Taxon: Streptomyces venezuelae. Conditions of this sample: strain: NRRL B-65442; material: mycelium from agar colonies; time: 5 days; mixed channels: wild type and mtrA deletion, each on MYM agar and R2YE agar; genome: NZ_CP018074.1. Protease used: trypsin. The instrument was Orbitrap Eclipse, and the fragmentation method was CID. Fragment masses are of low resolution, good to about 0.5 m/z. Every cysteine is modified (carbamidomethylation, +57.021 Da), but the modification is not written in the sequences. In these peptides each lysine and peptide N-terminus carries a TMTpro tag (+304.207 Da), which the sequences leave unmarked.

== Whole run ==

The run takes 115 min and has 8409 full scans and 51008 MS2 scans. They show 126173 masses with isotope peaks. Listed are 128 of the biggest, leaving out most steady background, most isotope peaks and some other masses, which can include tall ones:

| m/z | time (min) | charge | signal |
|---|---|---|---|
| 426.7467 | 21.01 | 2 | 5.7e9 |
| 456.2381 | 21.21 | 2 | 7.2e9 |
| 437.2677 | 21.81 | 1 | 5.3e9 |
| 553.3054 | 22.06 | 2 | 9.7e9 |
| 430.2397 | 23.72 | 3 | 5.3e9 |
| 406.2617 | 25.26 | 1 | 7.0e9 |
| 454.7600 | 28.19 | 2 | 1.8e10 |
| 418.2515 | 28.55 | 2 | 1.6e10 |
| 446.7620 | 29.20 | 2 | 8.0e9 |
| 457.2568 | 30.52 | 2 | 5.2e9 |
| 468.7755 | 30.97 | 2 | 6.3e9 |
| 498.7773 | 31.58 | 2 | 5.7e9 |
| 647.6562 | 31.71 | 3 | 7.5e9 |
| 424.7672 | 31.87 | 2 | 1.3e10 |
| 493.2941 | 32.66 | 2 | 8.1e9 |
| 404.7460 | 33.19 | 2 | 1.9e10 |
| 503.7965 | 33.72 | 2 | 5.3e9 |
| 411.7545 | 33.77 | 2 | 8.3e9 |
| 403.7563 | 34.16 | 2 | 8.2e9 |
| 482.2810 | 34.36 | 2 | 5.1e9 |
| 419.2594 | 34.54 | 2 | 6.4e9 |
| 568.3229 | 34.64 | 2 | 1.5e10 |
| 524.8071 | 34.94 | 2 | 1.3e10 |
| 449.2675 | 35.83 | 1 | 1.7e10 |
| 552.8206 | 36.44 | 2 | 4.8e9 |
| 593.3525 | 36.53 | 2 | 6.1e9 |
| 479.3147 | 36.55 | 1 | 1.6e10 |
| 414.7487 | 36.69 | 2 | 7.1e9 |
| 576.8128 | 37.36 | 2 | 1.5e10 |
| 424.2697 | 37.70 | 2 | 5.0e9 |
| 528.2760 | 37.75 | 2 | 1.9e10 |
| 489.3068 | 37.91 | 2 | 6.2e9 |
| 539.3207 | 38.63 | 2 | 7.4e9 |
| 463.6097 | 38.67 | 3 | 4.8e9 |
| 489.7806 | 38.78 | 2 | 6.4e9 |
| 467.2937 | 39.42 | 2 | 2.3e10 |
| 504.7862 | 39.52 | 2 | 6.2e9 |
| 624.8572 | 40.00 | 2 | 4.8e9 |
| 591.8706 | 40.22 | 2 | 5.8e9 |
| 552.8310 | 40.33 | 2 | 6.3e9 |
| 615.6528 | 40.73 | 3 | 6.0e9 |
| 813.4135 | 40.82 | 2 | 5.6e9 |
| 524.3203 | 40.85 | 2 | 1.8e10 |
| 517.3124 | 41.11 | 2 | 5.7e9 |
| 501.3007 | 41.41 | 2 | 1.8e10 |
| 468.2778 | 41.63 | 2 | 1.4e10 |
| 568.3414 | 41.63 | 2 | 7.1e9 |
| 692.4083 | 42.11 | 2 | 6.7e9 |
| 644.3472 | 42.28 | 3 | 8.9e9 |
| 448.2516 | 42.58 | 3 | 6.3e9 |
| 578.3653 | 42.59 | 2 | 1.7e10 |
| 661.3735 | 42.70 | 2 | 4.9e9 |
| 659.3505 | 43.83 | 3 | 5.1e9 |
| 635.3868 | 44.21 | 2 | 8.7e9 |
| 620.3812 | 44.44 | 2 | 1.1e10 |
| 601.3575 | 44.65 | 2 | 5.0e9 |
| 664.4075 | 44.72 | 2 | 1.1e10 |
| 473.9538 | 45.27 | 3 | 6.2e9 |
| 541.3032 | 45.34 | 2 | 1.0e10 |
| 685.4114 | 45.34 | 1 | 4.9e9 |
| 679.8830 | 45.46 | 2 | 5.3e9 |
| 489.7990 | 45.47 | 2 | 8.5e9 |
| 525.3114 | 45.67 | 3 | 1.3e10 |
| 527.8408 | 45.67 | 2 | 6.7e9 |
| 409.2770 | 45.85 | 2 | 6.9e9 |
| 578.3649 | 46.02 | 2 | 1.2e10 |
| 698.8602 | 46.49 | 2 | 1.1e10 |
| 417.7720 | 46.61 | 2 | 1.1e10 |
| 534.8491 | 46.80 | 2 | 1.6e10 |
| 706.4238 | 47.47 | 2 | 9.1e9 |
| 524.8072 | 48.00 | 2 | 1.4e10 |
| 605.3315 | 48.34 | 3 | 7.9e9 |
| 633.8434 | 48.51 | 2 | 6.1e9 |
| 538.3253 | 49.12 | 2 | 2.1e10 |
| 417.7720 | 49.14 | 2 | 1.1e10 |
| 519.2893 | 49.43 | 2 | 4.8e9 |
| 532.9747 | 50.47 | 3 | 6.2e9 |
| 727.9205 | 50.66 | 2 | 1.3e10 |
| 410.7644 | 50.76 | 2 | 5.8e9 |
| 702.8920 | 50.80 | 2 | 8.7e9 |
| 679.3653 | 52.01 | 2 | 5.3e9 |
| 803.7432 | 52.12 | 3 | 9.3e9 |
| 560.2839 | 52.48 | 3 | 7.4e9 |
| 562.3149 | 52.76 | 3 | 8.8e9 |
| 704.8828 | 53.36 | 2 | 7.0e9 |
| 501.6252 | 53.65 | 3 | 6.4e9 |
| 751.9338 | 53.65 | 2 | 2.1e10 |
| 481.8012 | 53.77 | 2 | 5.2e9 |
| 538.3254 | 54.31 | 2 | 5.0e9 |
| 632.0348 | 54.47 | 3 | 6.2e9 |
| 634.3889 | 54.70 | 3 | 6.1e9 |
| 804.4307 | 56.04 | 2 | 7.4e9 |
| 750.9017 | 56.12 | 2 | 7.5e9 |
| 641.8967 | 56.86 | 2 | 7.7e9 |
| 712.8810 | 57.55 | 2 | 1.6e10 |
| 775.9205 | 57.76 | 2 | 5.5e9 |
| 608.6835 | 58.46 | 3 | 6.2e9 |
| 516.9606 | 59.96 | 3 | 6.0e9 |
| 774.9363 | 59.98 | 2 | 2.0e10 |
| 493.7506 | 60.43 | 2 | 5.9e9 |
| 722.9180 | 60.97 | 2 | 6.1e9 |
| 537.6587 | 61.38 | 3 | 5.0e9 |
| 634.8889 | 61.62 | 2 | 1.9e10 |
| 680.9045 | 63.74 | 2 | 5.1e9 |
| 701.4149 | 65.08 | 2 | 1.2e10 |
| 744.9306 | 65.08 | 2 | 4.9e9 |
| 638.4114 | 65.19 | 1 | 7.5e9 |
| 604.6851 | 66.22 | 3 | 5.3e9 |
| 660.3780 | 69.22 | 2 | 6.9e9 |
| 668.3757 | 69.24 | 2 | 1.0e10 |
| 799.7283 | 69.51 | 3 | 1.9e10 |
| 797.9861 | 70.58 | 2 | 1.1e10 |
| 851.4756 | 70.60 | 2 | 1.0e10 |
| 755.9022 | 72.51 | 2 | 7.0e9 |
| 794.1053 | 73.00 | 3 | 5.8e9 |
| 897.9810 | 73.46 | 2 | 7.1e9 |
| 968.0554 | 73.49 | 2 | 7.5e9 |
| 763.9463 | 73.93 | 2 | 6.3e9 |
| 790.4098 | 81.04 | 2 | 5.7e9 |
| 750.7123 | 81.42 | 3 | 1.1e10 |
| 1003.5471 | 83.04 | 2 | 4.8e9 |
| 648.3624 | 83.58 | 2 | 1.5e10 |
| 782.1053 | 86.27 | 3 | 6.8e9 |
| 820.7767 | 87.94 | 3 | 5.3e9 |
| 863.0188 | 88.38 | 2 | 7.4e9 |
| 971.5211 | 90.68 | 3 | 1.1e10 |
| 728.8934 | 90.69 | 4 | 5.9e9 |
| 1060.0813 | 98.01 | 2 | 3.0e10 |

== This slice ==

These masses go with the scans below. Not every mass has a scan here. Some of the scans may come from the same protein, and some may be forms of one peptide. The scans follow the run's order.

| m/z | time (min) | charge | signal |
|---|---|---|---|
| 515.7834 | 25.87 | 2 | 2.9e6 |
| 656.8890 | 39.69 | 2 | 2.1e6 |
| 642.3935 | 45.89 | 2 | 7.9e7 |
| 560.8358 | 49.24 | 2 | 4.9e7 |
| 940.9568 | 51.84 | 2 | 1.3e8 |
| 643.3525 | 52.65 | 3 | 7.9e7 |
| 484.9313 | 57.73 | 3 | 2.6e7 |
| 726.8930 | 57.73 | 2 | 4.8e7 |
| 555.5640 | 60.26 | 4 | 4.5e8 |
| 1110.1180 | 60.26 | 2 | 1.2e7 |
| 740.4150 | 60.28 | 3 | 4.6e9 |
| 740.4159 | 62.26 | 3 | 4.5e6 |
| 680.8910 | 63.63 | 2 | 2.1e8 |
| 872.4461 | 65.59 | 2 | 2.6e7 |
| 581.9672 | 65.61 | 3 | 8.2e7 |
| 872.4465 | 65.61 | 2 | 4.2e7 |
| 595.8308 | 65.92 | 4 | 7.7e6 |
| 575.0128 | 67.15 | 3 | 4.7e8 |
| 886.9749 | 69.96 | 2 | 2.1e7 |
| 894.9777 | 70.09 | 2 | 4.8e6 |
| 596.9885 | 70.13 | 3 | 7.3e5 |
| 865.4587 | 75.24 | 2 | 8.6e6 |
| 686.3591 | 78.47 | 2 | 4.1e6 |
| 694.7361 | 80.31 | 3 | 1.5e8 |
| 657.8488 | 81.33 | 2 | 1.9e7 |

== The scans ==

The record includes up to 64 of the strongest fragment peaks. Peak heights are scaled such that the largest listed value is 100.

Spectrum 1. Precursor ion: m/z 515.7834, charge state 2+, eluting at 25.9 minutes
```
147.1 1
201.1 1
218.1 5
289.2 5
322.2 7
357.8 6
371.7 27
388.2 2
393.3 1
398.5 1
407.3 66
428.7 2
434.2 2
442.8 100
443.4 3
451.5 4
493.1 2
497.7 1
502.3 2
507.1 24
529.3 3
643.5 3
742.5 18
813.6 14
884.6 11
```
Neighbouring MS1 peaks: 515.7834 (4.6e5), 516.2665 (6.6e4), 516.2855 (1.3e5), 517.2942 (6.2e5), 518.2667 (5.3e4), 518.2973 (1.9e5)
Best match: SHNVAAQ [firm]
Peak identities: [(442.8, "b6 2+"), (407.3, "b5 2+"), (371.7, "b4 2+"), (507.1, "p-H2O 2+"), (742.5, "b4"), (813.6, "b5"), (884.6, "b6"), (289.2, "y3"), (218.1, "y2"), (529.3, "b2"), (643.5, "b3"), (147.1, "y1")]

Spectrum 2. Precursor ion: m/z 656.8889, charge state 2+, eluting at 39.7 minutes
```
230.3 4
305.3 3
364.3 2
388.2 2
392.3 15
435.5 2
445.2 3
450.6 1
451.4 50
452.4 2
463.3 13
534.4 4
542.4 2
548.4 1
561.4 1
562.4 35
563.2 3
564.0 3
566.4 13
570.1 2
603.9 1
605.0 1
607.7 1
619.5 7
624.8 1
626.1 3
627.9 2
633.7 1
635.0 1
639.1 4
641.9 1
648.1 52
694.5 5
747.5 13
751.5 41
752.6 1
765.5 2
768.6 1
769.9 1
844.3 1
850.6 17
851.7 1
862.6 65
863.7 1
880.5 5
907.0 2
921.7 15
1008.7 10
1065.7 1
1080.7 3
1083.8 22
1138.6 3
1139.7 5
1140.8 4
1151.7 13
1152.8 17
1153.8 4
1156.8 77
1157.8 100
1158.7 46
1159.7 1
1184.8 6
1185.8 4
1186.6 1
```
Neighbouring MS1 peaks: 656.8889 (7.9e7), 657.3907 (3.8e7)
Best match: SAANVDK [fair]
Peak identities: [(862.6, "b6"), (648.1, "p-H2O 2+"), (451.4, "y1"), (850.6, "y5"), (921.7, "y6"), (392.3, "b1"), (566.4, "y2"), (463.3, "b2"), (747.5, "b5"), (534.4, "b3"), (445.2, "b2-H2O"), (452.4, "y1 isotope"), (851.7, "y5 isotope"), (863.7, "b6 isotope")]

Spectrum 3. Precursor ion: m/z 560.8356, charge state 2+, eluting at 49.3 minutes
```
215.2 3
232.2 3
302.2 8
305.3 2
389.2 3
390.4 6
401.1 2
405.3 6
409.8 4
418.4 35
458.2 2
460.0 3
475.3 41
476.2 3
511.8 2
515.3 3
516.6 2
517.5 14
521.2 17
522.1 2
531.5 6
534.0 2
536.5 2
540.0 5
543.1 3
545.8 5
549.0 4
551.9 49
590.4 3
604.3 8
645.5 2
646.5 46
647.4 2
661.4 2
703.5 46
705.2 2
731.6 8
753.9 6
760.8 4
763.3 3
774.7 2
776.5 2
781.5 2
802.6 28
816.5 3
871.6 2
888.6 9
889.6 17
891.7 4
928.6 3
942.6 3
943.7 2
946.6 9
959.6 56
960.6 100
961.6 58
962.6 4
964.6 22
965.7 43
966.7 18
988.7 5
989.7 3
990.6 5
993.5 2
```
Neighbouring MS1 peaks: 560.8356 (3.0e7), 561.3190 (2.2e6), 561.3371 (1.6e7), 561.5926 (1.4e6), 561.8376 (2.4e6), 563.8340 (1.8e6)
Best match: IVEGVSGR [firm]
Peak identities: [(551.9, "p-H2O 2+"), (646.5, "b3"), (703.5, "y7"), (475.3, "y5"), (418.4, "y4 or b1"), (802.6, "b5"), (889.6, "b6"), (517.5, "b2"), (946.6, "b7"), (604.3, "y6"), (302.2, "y3-NH3"), (390.4, "a1"), (232.2, "y2"), (215.2, "y2-NH3"), (928.6, "b7-H2O"), (476.2, "y5 isotope"), (647.4, "b3 isotope"), (871.6, "b6-H2O")]

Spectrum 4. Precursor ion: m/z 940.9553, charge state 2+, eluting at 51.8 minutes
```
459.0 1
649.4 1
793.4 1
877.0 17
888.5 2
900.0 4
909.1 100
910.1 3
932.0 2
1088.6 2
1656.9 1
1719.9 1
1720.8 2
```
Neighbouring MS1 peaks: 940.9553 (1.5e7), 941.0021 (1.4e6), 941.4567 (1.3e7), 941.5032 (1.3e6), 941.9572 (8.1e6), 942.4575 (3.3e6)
Best match: SAGEYM[Oxidation]EGM[Oxidation]TSIIR [tentative]
Peak identities: [(1088.6, "b7"), (793.4, "y7"), (649.4, "b4")]

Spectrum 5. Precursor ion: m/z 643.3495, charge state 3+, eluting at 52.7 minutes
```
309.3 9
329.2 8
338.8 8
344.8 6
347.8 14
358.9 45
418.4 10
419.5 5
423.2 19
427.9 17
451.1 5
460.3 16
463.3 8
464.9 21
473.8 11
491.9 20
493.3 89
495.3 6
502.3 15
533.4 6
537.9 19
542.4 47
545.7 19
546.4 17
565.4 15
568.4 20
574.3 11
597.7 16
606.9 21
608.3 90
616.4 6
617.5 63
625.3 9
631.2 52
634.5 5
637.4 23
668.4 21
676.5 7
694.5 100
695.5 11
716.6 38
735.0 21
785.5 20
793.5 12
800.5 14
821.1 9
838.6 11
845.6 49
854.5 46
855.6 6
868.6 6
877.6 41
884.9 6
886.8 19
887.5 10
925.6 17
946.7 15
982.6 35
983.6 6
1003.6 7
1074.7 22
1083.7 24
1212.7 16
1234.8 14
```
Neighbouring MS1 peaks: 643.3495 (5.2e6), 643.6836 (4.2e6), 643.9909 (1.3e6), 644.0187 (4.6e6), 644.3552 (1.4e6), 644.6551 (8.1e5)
Best match: IQAVETGACPHTAIR [firm]
Peak identities: [(694.5, "y6"), (493.3, "b7-H2O 2+"), (617.5, "b3"), (845.6, "b5"), (542.4, "y10 2+"), (854.5, "y7"), (358.9, "b4 2+"), (877.6, "b14 2+"), (716.6, "b4"), (982.6, "y9"), (1083.7, "y10"), (637.4, "p-H2O 3+"), (1074.7, "b8"), (735.0, "b11 2+"), (606.9, "y11 2+"), (491.9, "y9 2+"), (785.5, "b12 2+"), (537.9, "b8 2+"), (925.6, "y8"), (546.4, "b2"), (427.9, "y7 2+"), (460.3, "y4"), (1212.7, "y11"), (502.3, "b7 2+"), (946.7, "b6"), (347.8, "y6 2+"), (1234.8, "b9"), (695.5, "y6 isotope"), (418.4, "b1"), (309.3, "y8 3+ or b3 2+"), (821.1, "b13 2+"), (463.3, "y8 2+"), (676.5, "y6-H2O"), (1003.6, "b7"), (983.6, "y9 isotope"), (533.4, "y10-H2O 2+"), (868.6, "b14-H2O 2+"), (855.6, "y7 isotope")]

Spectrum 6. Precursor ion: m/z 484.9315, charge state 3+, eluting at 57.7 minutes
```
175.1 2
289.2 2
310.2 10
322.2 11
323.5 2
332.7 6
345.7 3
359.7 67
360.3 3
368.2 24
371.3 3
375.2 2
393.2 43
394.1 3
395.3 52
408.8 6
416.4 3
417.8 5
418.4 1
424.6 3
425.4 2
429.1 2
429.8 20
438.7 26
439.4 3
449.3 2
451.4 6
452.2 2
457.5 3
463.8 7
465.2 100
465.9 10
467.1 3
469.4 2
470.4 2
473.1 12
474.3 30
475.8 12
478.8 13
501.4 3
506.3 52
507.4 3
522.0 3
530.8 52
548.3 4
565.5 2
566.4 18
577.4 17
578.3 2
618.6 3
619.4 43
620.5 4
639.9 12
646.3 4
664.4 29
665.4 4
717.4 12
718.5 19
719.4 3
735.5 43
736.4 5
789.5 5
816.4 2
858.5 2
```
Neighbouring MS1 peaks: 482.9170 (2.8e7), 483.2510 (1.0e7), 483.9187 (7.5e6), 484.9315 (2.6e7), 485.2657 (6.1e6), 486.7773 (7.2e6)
Best match: ENAVASALAM[Oxidation]R [firm]
Peak identities: [(465.2, "b7-H2O 2+"), (506.3, "y4"), (530.8, "b8 2+"), (395.3, "b5 2+"), (735.5, "y7"), (393.2, "y3"), (619.4, "b3"), (474.3, "b7 2+"), (664.4, "y6"), (438.7, "b6 2+"), (368.2, "y7 2+"), (429.8, "b6-H2O 2+"), (718.5, "b4"), (566.4, "b9 2+"), (577.4, "y5"), (639.9, "b10 2+"), (717.4, "y7-H2O"), (322.2, "y2"), (310.2, "b3 2+"), (332.7, "y6 2+"), (789.5, "b5"), (417.8, "y8 2+"), (736.4, "y7 isotope"), (548.3, "b2"), (620.5, "b3 isotope"), (665.4, "y6 isotope"), (501.4, "y10-H2O 2+"), (394.1, "y3 isotope"), (719.4, "b4 isotope"), (507.4, "y4 isotope"), (175.1, "y1"), (578.3, "y5 isotope")]

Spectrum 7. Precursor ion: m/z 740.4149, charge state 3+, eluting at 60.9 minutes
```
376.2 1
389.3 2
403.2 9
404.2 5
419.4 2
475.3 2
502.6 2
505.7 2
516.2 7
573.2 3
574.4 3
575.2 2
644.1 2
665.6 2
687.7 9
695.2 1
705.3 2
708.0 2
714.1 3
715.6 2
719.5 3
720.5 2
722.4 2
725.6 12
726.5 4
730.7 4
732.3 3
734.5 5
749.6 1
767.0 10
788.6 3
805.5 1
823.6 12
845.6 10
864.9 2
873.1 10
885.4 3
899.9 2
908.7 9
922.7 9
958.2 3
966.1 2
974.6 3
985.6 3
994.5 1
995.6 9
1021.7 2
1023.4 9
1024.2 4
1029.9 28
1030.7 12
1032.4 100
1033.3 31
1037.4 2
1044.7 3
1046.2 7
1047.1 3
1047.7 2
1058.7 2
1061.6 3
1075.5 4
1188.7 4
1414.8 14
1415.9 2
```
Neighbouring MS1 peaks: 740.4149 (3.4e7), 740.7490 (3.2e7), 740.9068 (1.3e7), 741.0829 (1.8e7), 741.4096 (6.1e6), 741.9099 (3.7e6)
Best match: VSTGRPELTESAIVVSGGR [firm]
Peak identities: [(1414.8, "y14"), (823.6, "b13 2+"), (845.6, "y9"), (873.1, "b14 2+"), (767.0, "b12 2+"), (403.2, "b5 2+"), (908.7, "y18 2+"), (922.7, "b15 2+"), (1023.4, "b18 2+"), (687.7, "y7 or b10 2+"), (1188.7, "y12"), (1075.5, "y11"), (974.6, "y10"), (788.6, "b5-NH3"), (708.0, "y14 2+"), (966.1, "b16 2+"), (475.3, "y5"), (1415.9, "y14 isotope"), (805.5, "b5")]

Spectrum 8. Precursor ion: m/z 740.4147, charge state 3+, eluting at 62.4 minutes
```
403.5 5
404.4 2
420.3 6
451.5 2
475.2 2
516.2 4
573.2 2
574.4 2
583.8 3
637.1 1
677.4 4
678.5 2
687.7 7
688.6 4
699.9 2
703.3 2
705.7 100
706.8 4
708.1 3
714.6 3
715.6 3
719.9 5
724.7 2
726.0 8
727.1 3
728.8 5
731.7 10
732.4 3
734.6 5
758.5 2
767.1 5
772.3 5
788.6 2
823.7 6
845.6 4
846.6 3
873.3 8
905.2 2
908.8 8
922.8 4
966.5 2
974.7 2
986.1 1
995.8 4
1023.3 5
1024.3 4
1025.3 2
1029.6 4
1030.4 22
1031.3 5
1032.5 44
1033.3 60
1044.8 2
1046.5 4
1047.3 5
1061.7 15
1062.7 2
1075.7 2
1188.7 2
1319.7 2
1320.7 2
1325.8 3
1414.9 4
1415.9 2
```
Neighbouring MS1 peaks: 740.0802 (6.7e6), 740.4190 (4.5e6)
Same precursor as scan 7, but 2 min later. Recurring here: scan 7's b13 2+, b15 2+, b18 2+, y9, y12, y14, y14 2+ and y18 2+.
Best match: VSTGRPELTESAIVVSGGR [firm]
Peak identities: [(731.7, "b11 2+"), (908.8, "y18 2+"), (823.7, "b13 2+"), (767.1, "b12 2+"), (1023.3, "b18 2+"), (845.6, "y9"), (922.8, "b15 2+"), (1414.9, "y14"), (708.1, "y14 2+"), (846.6, "y9 isotope"), (1415.9, "y14 isotope"), (1188.7, "y12")]

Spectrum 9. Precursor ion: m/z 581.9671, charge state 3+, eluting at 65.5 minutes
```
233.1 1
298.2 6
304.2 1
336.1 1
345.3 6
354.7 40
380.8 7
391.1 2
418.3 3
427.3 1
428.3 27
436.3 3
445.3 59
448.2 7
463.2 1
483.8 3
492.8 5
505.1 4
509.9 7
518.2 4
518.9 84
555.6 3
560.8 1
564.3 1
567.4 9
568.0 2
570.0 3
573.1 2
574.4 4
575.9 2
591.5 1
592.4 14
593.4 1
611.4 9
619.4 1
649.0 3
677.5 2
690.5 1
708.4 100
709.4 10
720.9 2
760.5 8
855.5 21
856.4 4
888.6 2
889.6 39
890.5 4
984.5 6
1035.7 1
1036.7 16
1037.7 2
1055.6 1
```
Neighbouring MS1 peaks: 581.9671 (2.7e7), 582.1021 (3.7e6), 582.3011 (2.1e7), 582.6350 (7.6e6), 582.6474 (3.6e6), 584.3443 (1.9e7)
Best match: LSSPAEFPYGSER [firm]
Peak identities: [(708.4, "y6"), (518.9, "b7 2+"), (445.3, "b6 2+"), (354.7, "y6 2+"), (889.6, "b6"), (428.3, "y7 2+"), (855.5, "y7"), (1036.7, "b7"), (592.4, "b3"), (709.4, "y6 isotope"), (567.4, "b8 2+"), (611.4, "y5"), (760.5, "b5"), (448.2, "y4"), (509.9, "b7-H2O 2+"), (984.5, "y8"), (492.8, "y8 2+"), (890.5, "b6 isotope"), (856.4, "y7 isotope"), (574.4, "b3-H2O"), (649.0, "b9 2+"), (483.8, "y8-H2O 2+"), (436.3, "b6-H2O 2+"), (418.3, "b1"), (677.5, "b10 2+"), (1037.7, "b7 isotope"), (593.4, "b3 isotope")]

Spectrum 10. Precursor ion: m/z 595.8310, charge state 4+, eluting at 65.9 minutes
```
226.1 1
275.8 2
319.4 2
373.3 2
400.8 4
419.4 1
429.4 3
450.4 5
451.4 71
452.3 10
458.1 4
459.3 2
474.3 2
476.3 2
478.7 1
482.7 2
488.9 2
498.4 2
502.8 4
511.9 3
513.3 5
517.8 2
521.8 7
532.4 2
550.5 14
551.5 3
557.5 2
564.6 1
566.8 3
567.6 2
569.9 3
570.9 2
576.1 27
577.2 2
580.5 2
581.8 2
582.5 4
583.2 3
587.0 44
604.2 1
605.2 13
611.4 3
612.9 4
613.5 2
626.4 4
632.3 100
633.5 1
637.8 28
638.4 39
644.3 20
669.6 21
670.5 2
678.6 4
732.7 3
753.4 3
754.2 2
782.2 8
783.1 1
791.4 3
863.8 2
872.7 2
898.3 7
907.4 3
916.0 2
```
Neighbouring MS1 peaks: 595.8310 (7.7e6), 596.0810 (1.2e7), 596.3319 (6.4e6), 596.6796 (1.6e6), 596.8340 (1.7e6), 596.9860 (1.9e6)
Best match: none found

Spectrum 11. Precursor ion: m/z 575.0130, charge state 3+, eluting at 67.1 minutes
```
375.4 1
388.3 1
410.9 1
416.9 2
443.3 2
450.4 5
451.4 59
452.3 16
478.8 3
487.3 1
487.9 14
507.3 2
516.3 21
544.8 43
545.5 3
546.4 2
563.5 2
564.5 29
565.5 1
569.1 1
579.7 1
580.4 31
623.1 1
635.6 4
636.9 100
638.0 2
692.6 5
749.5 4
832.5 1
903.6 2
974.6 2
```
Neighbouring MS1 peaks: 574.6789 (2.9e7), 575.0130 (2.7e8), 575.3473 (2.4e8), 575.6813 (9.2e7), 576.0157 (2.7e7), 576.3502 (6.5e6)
Best match: TGTLQPEQLK [fair]
Peak identities: [(636.9, "b9 2+"), (451.4, "y1"), (580.4, "y7 2+ or b8 2+"), (564.5, "y2 or b3"), (516.3, "b7 2+"), (452.3, "y1 isotope"), (692.6, "y3")]

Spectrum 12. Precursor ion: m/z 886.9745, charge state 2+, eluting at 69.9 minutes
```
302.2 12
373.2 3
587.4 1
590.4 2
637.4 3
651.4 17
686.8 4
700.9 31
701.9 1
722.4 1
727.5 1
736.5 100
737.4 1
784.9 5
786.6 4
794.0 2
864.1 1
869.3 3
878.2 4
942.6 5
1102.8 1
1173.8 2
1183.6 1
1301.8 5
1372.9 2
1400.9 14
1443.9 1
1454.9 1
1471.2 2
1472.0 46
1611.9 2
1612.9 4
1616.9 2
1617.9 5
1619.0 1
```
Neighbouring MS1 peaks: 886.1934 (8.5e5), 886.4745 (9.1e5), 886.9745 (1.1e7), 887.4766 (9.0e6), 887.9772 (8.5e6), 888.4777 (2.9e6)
Best match: REPVGVCAQVAPW [firm]
Peak identities: [(736.5, "b11 2+"), (1472.0, "b11"), (700.9, "b10 2+"), (651.4, "b9 2+"), (1400.9, "b10"), (302.2, "y2"), (784.9, "b12 2+"), (942.6, "b6"), (1301.8, "b9"), (786.6, "b4"), (878.2, "p-H2O 2+"), (373.2, "y3"), (1173.8, "b8"), (590.4, "b2"), (1102.8, "b7"), (1454.9, "b11-NH3")]

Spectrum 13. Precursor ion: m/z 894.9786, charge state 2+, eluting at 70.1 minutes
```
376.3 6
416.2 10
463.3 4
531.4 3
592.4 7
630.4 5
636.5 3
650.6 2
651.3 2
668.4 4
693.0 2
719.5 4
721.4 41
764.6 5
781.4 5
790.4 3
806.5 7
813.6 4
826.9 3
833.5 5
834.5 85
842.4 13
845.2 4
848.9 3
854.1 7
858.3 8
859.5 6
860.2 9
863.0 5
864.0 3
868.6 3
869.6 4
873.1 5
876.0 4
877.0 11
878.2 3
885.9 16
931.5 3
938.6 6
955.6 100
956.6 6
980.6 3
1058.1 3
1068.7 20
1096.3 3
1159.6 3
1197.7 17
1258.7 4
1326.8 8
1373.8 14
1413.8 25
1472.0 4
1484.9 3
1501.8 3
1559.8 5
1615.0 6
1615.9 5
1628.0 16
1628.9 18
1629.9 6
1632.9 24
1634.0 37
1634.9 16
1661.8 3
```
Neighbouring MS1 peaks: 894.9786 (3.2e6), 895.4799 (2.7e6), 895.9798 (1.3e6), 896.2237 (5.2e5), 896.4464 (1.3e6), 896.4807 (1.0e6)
Best match: ASEELPPMVDQIR [firm]
Peak identities: [(955.6, "y8"), (834.5, "b5"), (721.4, "b4"), (1413.8, "y12"), (1068.7, "y9"), (1197.7, "y10"), (885.9, "p-H2O 2+"), (1373.8, "b10"), (416.2, "y3"), (1326.8, "y11"), (806.5, "a5"), (592.4, "b3"), (1615.0, "b12"), (376.3, "b1"), (938.6, "y8-NH3"), (956.6, "y8 isotope"), (1615.9, "b12 isotope"), (630.4, "y5"), (463.3, "b2"), (1258.7, "b9"), (531.4, "y4"), (1159.6, "b8"), (1501.8, "b11"), (1484.9, "b11-NH3"), (931.5, "b6")]

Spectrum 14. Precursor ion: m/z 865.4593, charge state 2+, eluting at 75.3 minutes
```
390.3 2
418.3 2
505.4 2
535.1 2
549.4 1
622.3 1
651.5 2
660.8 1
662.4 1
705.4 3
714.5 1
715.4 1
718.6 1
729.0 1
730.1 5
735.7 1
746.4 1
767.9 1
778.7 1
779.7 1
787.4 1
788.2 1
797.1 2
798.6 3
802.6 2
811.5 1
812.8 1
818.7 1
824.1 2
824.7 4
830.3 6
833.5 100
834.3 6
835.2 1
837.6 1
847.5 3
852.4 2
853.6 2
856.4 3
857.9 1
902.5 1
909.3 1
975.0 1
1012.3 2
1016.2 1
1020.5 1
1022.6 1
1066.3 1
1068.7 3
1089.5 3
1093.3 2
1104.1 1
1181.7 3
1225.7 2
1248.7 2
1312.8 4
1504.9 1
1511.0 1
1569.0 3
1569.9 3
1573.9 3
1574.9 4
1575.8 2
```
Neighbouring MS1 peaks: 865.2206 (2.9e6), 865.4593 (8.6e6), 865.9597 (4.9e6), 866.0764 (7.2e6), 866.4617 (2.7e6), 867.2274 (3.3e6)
Best match: LSAEYAELVM[Oxidation]AGR [tentative]
Peak identities: [(1312.8, "y12"), (705.4, "b4"), (1068.7, "b7"), (856.4, "p-H2O 2+"), (1181.7, "b8"), (418.3, "b1"), (1225.7, "y11")]

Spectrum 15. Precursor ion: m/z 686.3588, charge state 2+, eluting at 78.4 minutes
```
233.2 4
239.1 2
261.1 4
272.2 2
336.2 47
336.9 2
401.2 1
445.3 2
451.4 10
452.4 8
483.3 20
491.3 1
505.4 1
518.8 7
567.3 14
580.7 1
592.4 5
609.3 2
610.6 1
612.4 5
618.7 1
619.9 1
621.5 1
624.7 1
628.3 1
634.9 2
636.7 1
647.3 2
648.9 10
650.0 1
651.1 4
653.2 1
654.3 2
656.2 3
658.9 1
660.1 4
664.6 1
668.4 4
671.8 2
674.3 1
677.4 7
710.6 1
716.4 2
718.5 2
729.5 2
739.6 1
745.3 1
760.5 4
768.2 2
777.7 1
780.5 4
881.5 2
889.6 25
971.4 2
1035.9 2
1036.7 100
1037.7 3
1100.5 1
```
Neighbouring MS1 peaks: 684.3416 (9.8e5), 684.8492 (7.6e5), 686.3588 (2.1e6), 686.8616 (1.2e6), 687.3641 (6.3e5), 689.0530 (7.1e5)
Against scan 9, the neutral mass is about 372.18 Da lighter. Recurring here: that scan's b3, b5, b6 and b7. Moved by the same mass: that scan's y6 to 336.2 (y3 here), y7 to 483.3 (y4 here), y8 to 612.4 (y5 here).
Best match: LSSPAEFPYG [firm]
Peak identities: [(1036.7, "b7"), (336.2, "y3"), (889.6, "b6"), (483.3, "y4"), (677.4, "p-H2O 2+"), (612.4, "y5"), (592.4, "b3"), (760.5, "b5"), (780.5, "y7"), (1037.7, "b7 isotope")]

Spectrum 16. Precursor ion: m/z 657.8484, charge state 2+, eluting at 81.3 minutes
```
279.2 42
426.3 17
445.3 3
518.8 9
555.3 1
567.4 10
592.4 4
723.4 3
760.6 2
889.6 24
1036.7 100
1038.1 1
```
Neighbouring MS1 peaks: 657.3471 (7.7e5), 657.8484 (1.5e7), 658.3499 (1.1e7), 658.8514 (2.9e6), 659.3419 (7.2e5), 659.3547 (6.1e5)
Relative to scan 15, the neutral mass is about 57.02 Da lighter. The peaks in common include scan 15's b3, b5, b6 and b7. Shifted by that mass: that scan's y3 to 279.2 (y2 here), y4 to 426.3 (y3 here), y5 to 555.3 (y4 here), y7 to 723.4 (y6 here).
Best match: LSSPAEFPY [firm]
Peak identities: [(1036.7, "b7"), (279.2, "y2"), (889.6, "b6"), (426.3, "y3"), (592.4, "b3"), (723.4, "y6"), (760.6, "b5"), (555.3, "y4")]

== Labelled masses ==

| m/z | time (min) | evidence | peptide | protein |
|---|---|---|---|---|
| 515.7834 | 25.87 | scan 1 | SHNVAAQ | Adenylosuccinate lyase (A0A5P2AZ50) |
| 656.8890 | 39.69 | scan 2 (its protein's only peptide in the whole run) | SAANVDK (uncertain) | Polyphosphate glucokinase (A0A5P2DBL5), if the peptide is right (rests on one peptide) |
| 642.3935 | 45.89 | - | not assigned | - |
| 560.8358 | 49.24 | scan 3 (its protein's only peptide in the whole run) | IVEGVSGR | Trehalase (A0A5P2BLK6) (rests on one peptide) |
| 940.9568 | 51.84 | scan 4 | SAGEYM[Oxidation]EGM[Oxidation]TSIIR (uncertain) | Gamma-aminobutyraldehyde dehydrogenase (A0A5P2DPD1), if the peptide is right |
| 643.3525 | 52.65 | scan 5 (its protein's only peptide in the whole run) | IQAVETGACPHTAIR | ureG (rests on one peptide) |
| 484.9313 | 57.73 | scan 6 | ENAVASALAM[Oxidation]R | Adenylosuccinate lyase (A0A5P2AZ50) |
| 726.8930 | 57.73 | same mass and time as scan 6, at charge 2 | ENAVASALAM[Oxidation]R | Adenylosuccinate lyase (A0A5P2AZ50) |
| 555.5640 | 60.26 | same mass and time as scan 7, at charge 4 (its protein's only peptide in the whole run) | VSTGRPELTESAIVVSGGR | Electron transfer flavoprotein subunit alpha (A0A5P2ALR1) (rests on one peptide) |
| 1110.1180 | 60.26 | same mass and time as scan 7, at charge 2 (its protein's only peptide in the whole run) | VSTGRPELTESAIVVSGGR | Electron transfer flavoprotein subunit alpha (A0A5P2ALR1) (rests on one peptide) |
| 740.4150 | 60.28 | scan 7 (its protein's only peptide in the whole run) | VSTGRPELTESAIVVSGGR | Electron transfer flavoprotein subunit alpha (A0A5P2ALR1) (rests on one peptide) |
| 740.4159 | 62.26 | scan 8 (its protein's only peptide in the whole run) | VSTGRPELTESAIVVSGGR | Electron transfer flavoprotein subunit alpha (A0A5P2ALR1) (rests on one peptide) |
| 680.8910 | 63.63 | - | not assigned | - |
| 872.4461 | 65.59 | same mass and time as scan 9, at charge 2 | LSSPAEFPYGSER | dcd |
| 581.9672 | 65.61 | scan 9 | LSSPAEFPYGSER | dcd |
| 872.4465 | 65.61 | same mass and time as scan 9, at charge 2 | LSSPAEFPYGSER | dcd |
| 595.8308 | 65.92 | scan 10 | not assigned | - |
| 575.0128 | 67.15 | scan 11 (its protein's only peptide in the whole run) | TGTLQPEQLK (uncertain) | ABC transporter substrate-binding protein (A0A5P2AUX2), if the peptide is right (rests on one peptide) |
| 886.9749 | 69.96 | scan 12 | REPVGVCAQVAPW | Gamma-aminobutyraldehyde dehydrogenase (A0A5P2DPD1) |
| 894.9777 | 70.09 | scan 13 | ASEELPPMVDQIR | Gamma-aminobutyraldehyde dehydrogenase (A0A5P2DPD1) |
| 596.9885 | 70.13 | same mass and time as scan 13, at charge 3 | ASEELPPMVDQIR | Gamma-aminobutyraldehyde dehydrogenase (A0A5P2DPD1) |
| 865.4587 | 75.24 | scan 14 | LSAEYAELVM[Oxidation]AGR (uncertain) | Adenylosuccinate lyase (A0A5P2AZ50), if the peptide is right |
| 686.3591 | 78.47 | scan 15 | LSSPAEFPYG | dcd |
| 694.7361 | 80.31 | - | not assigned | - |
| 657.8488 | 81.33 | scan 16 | LSSPAEFPY | dcd |

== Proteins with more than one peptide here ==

- Scans 1 and 6: 2 peptides of Adenylosuccinate lyase (DEJ46_34120, A0A5P2AZ50). These scans cover residues 153-159 and 400-410 of its 480 residues. Scan 14 may belong here too.
- Scans 9, 15 and 16: 3 peptides of dCTP deaminase, dUMP-forming (dcd, A0A5P2D2E3). These scans cover residues 154-166 of its 196 residues.
- Scans 12 and 13: 2 peptides of Gamma-aminobutyraldehyde dehydrogenase (DEJ51_24360, A0A5P2DPD1). These scans cover residues 103-115 and 142-154 of its 479 residues. Scan 4 may belong here too.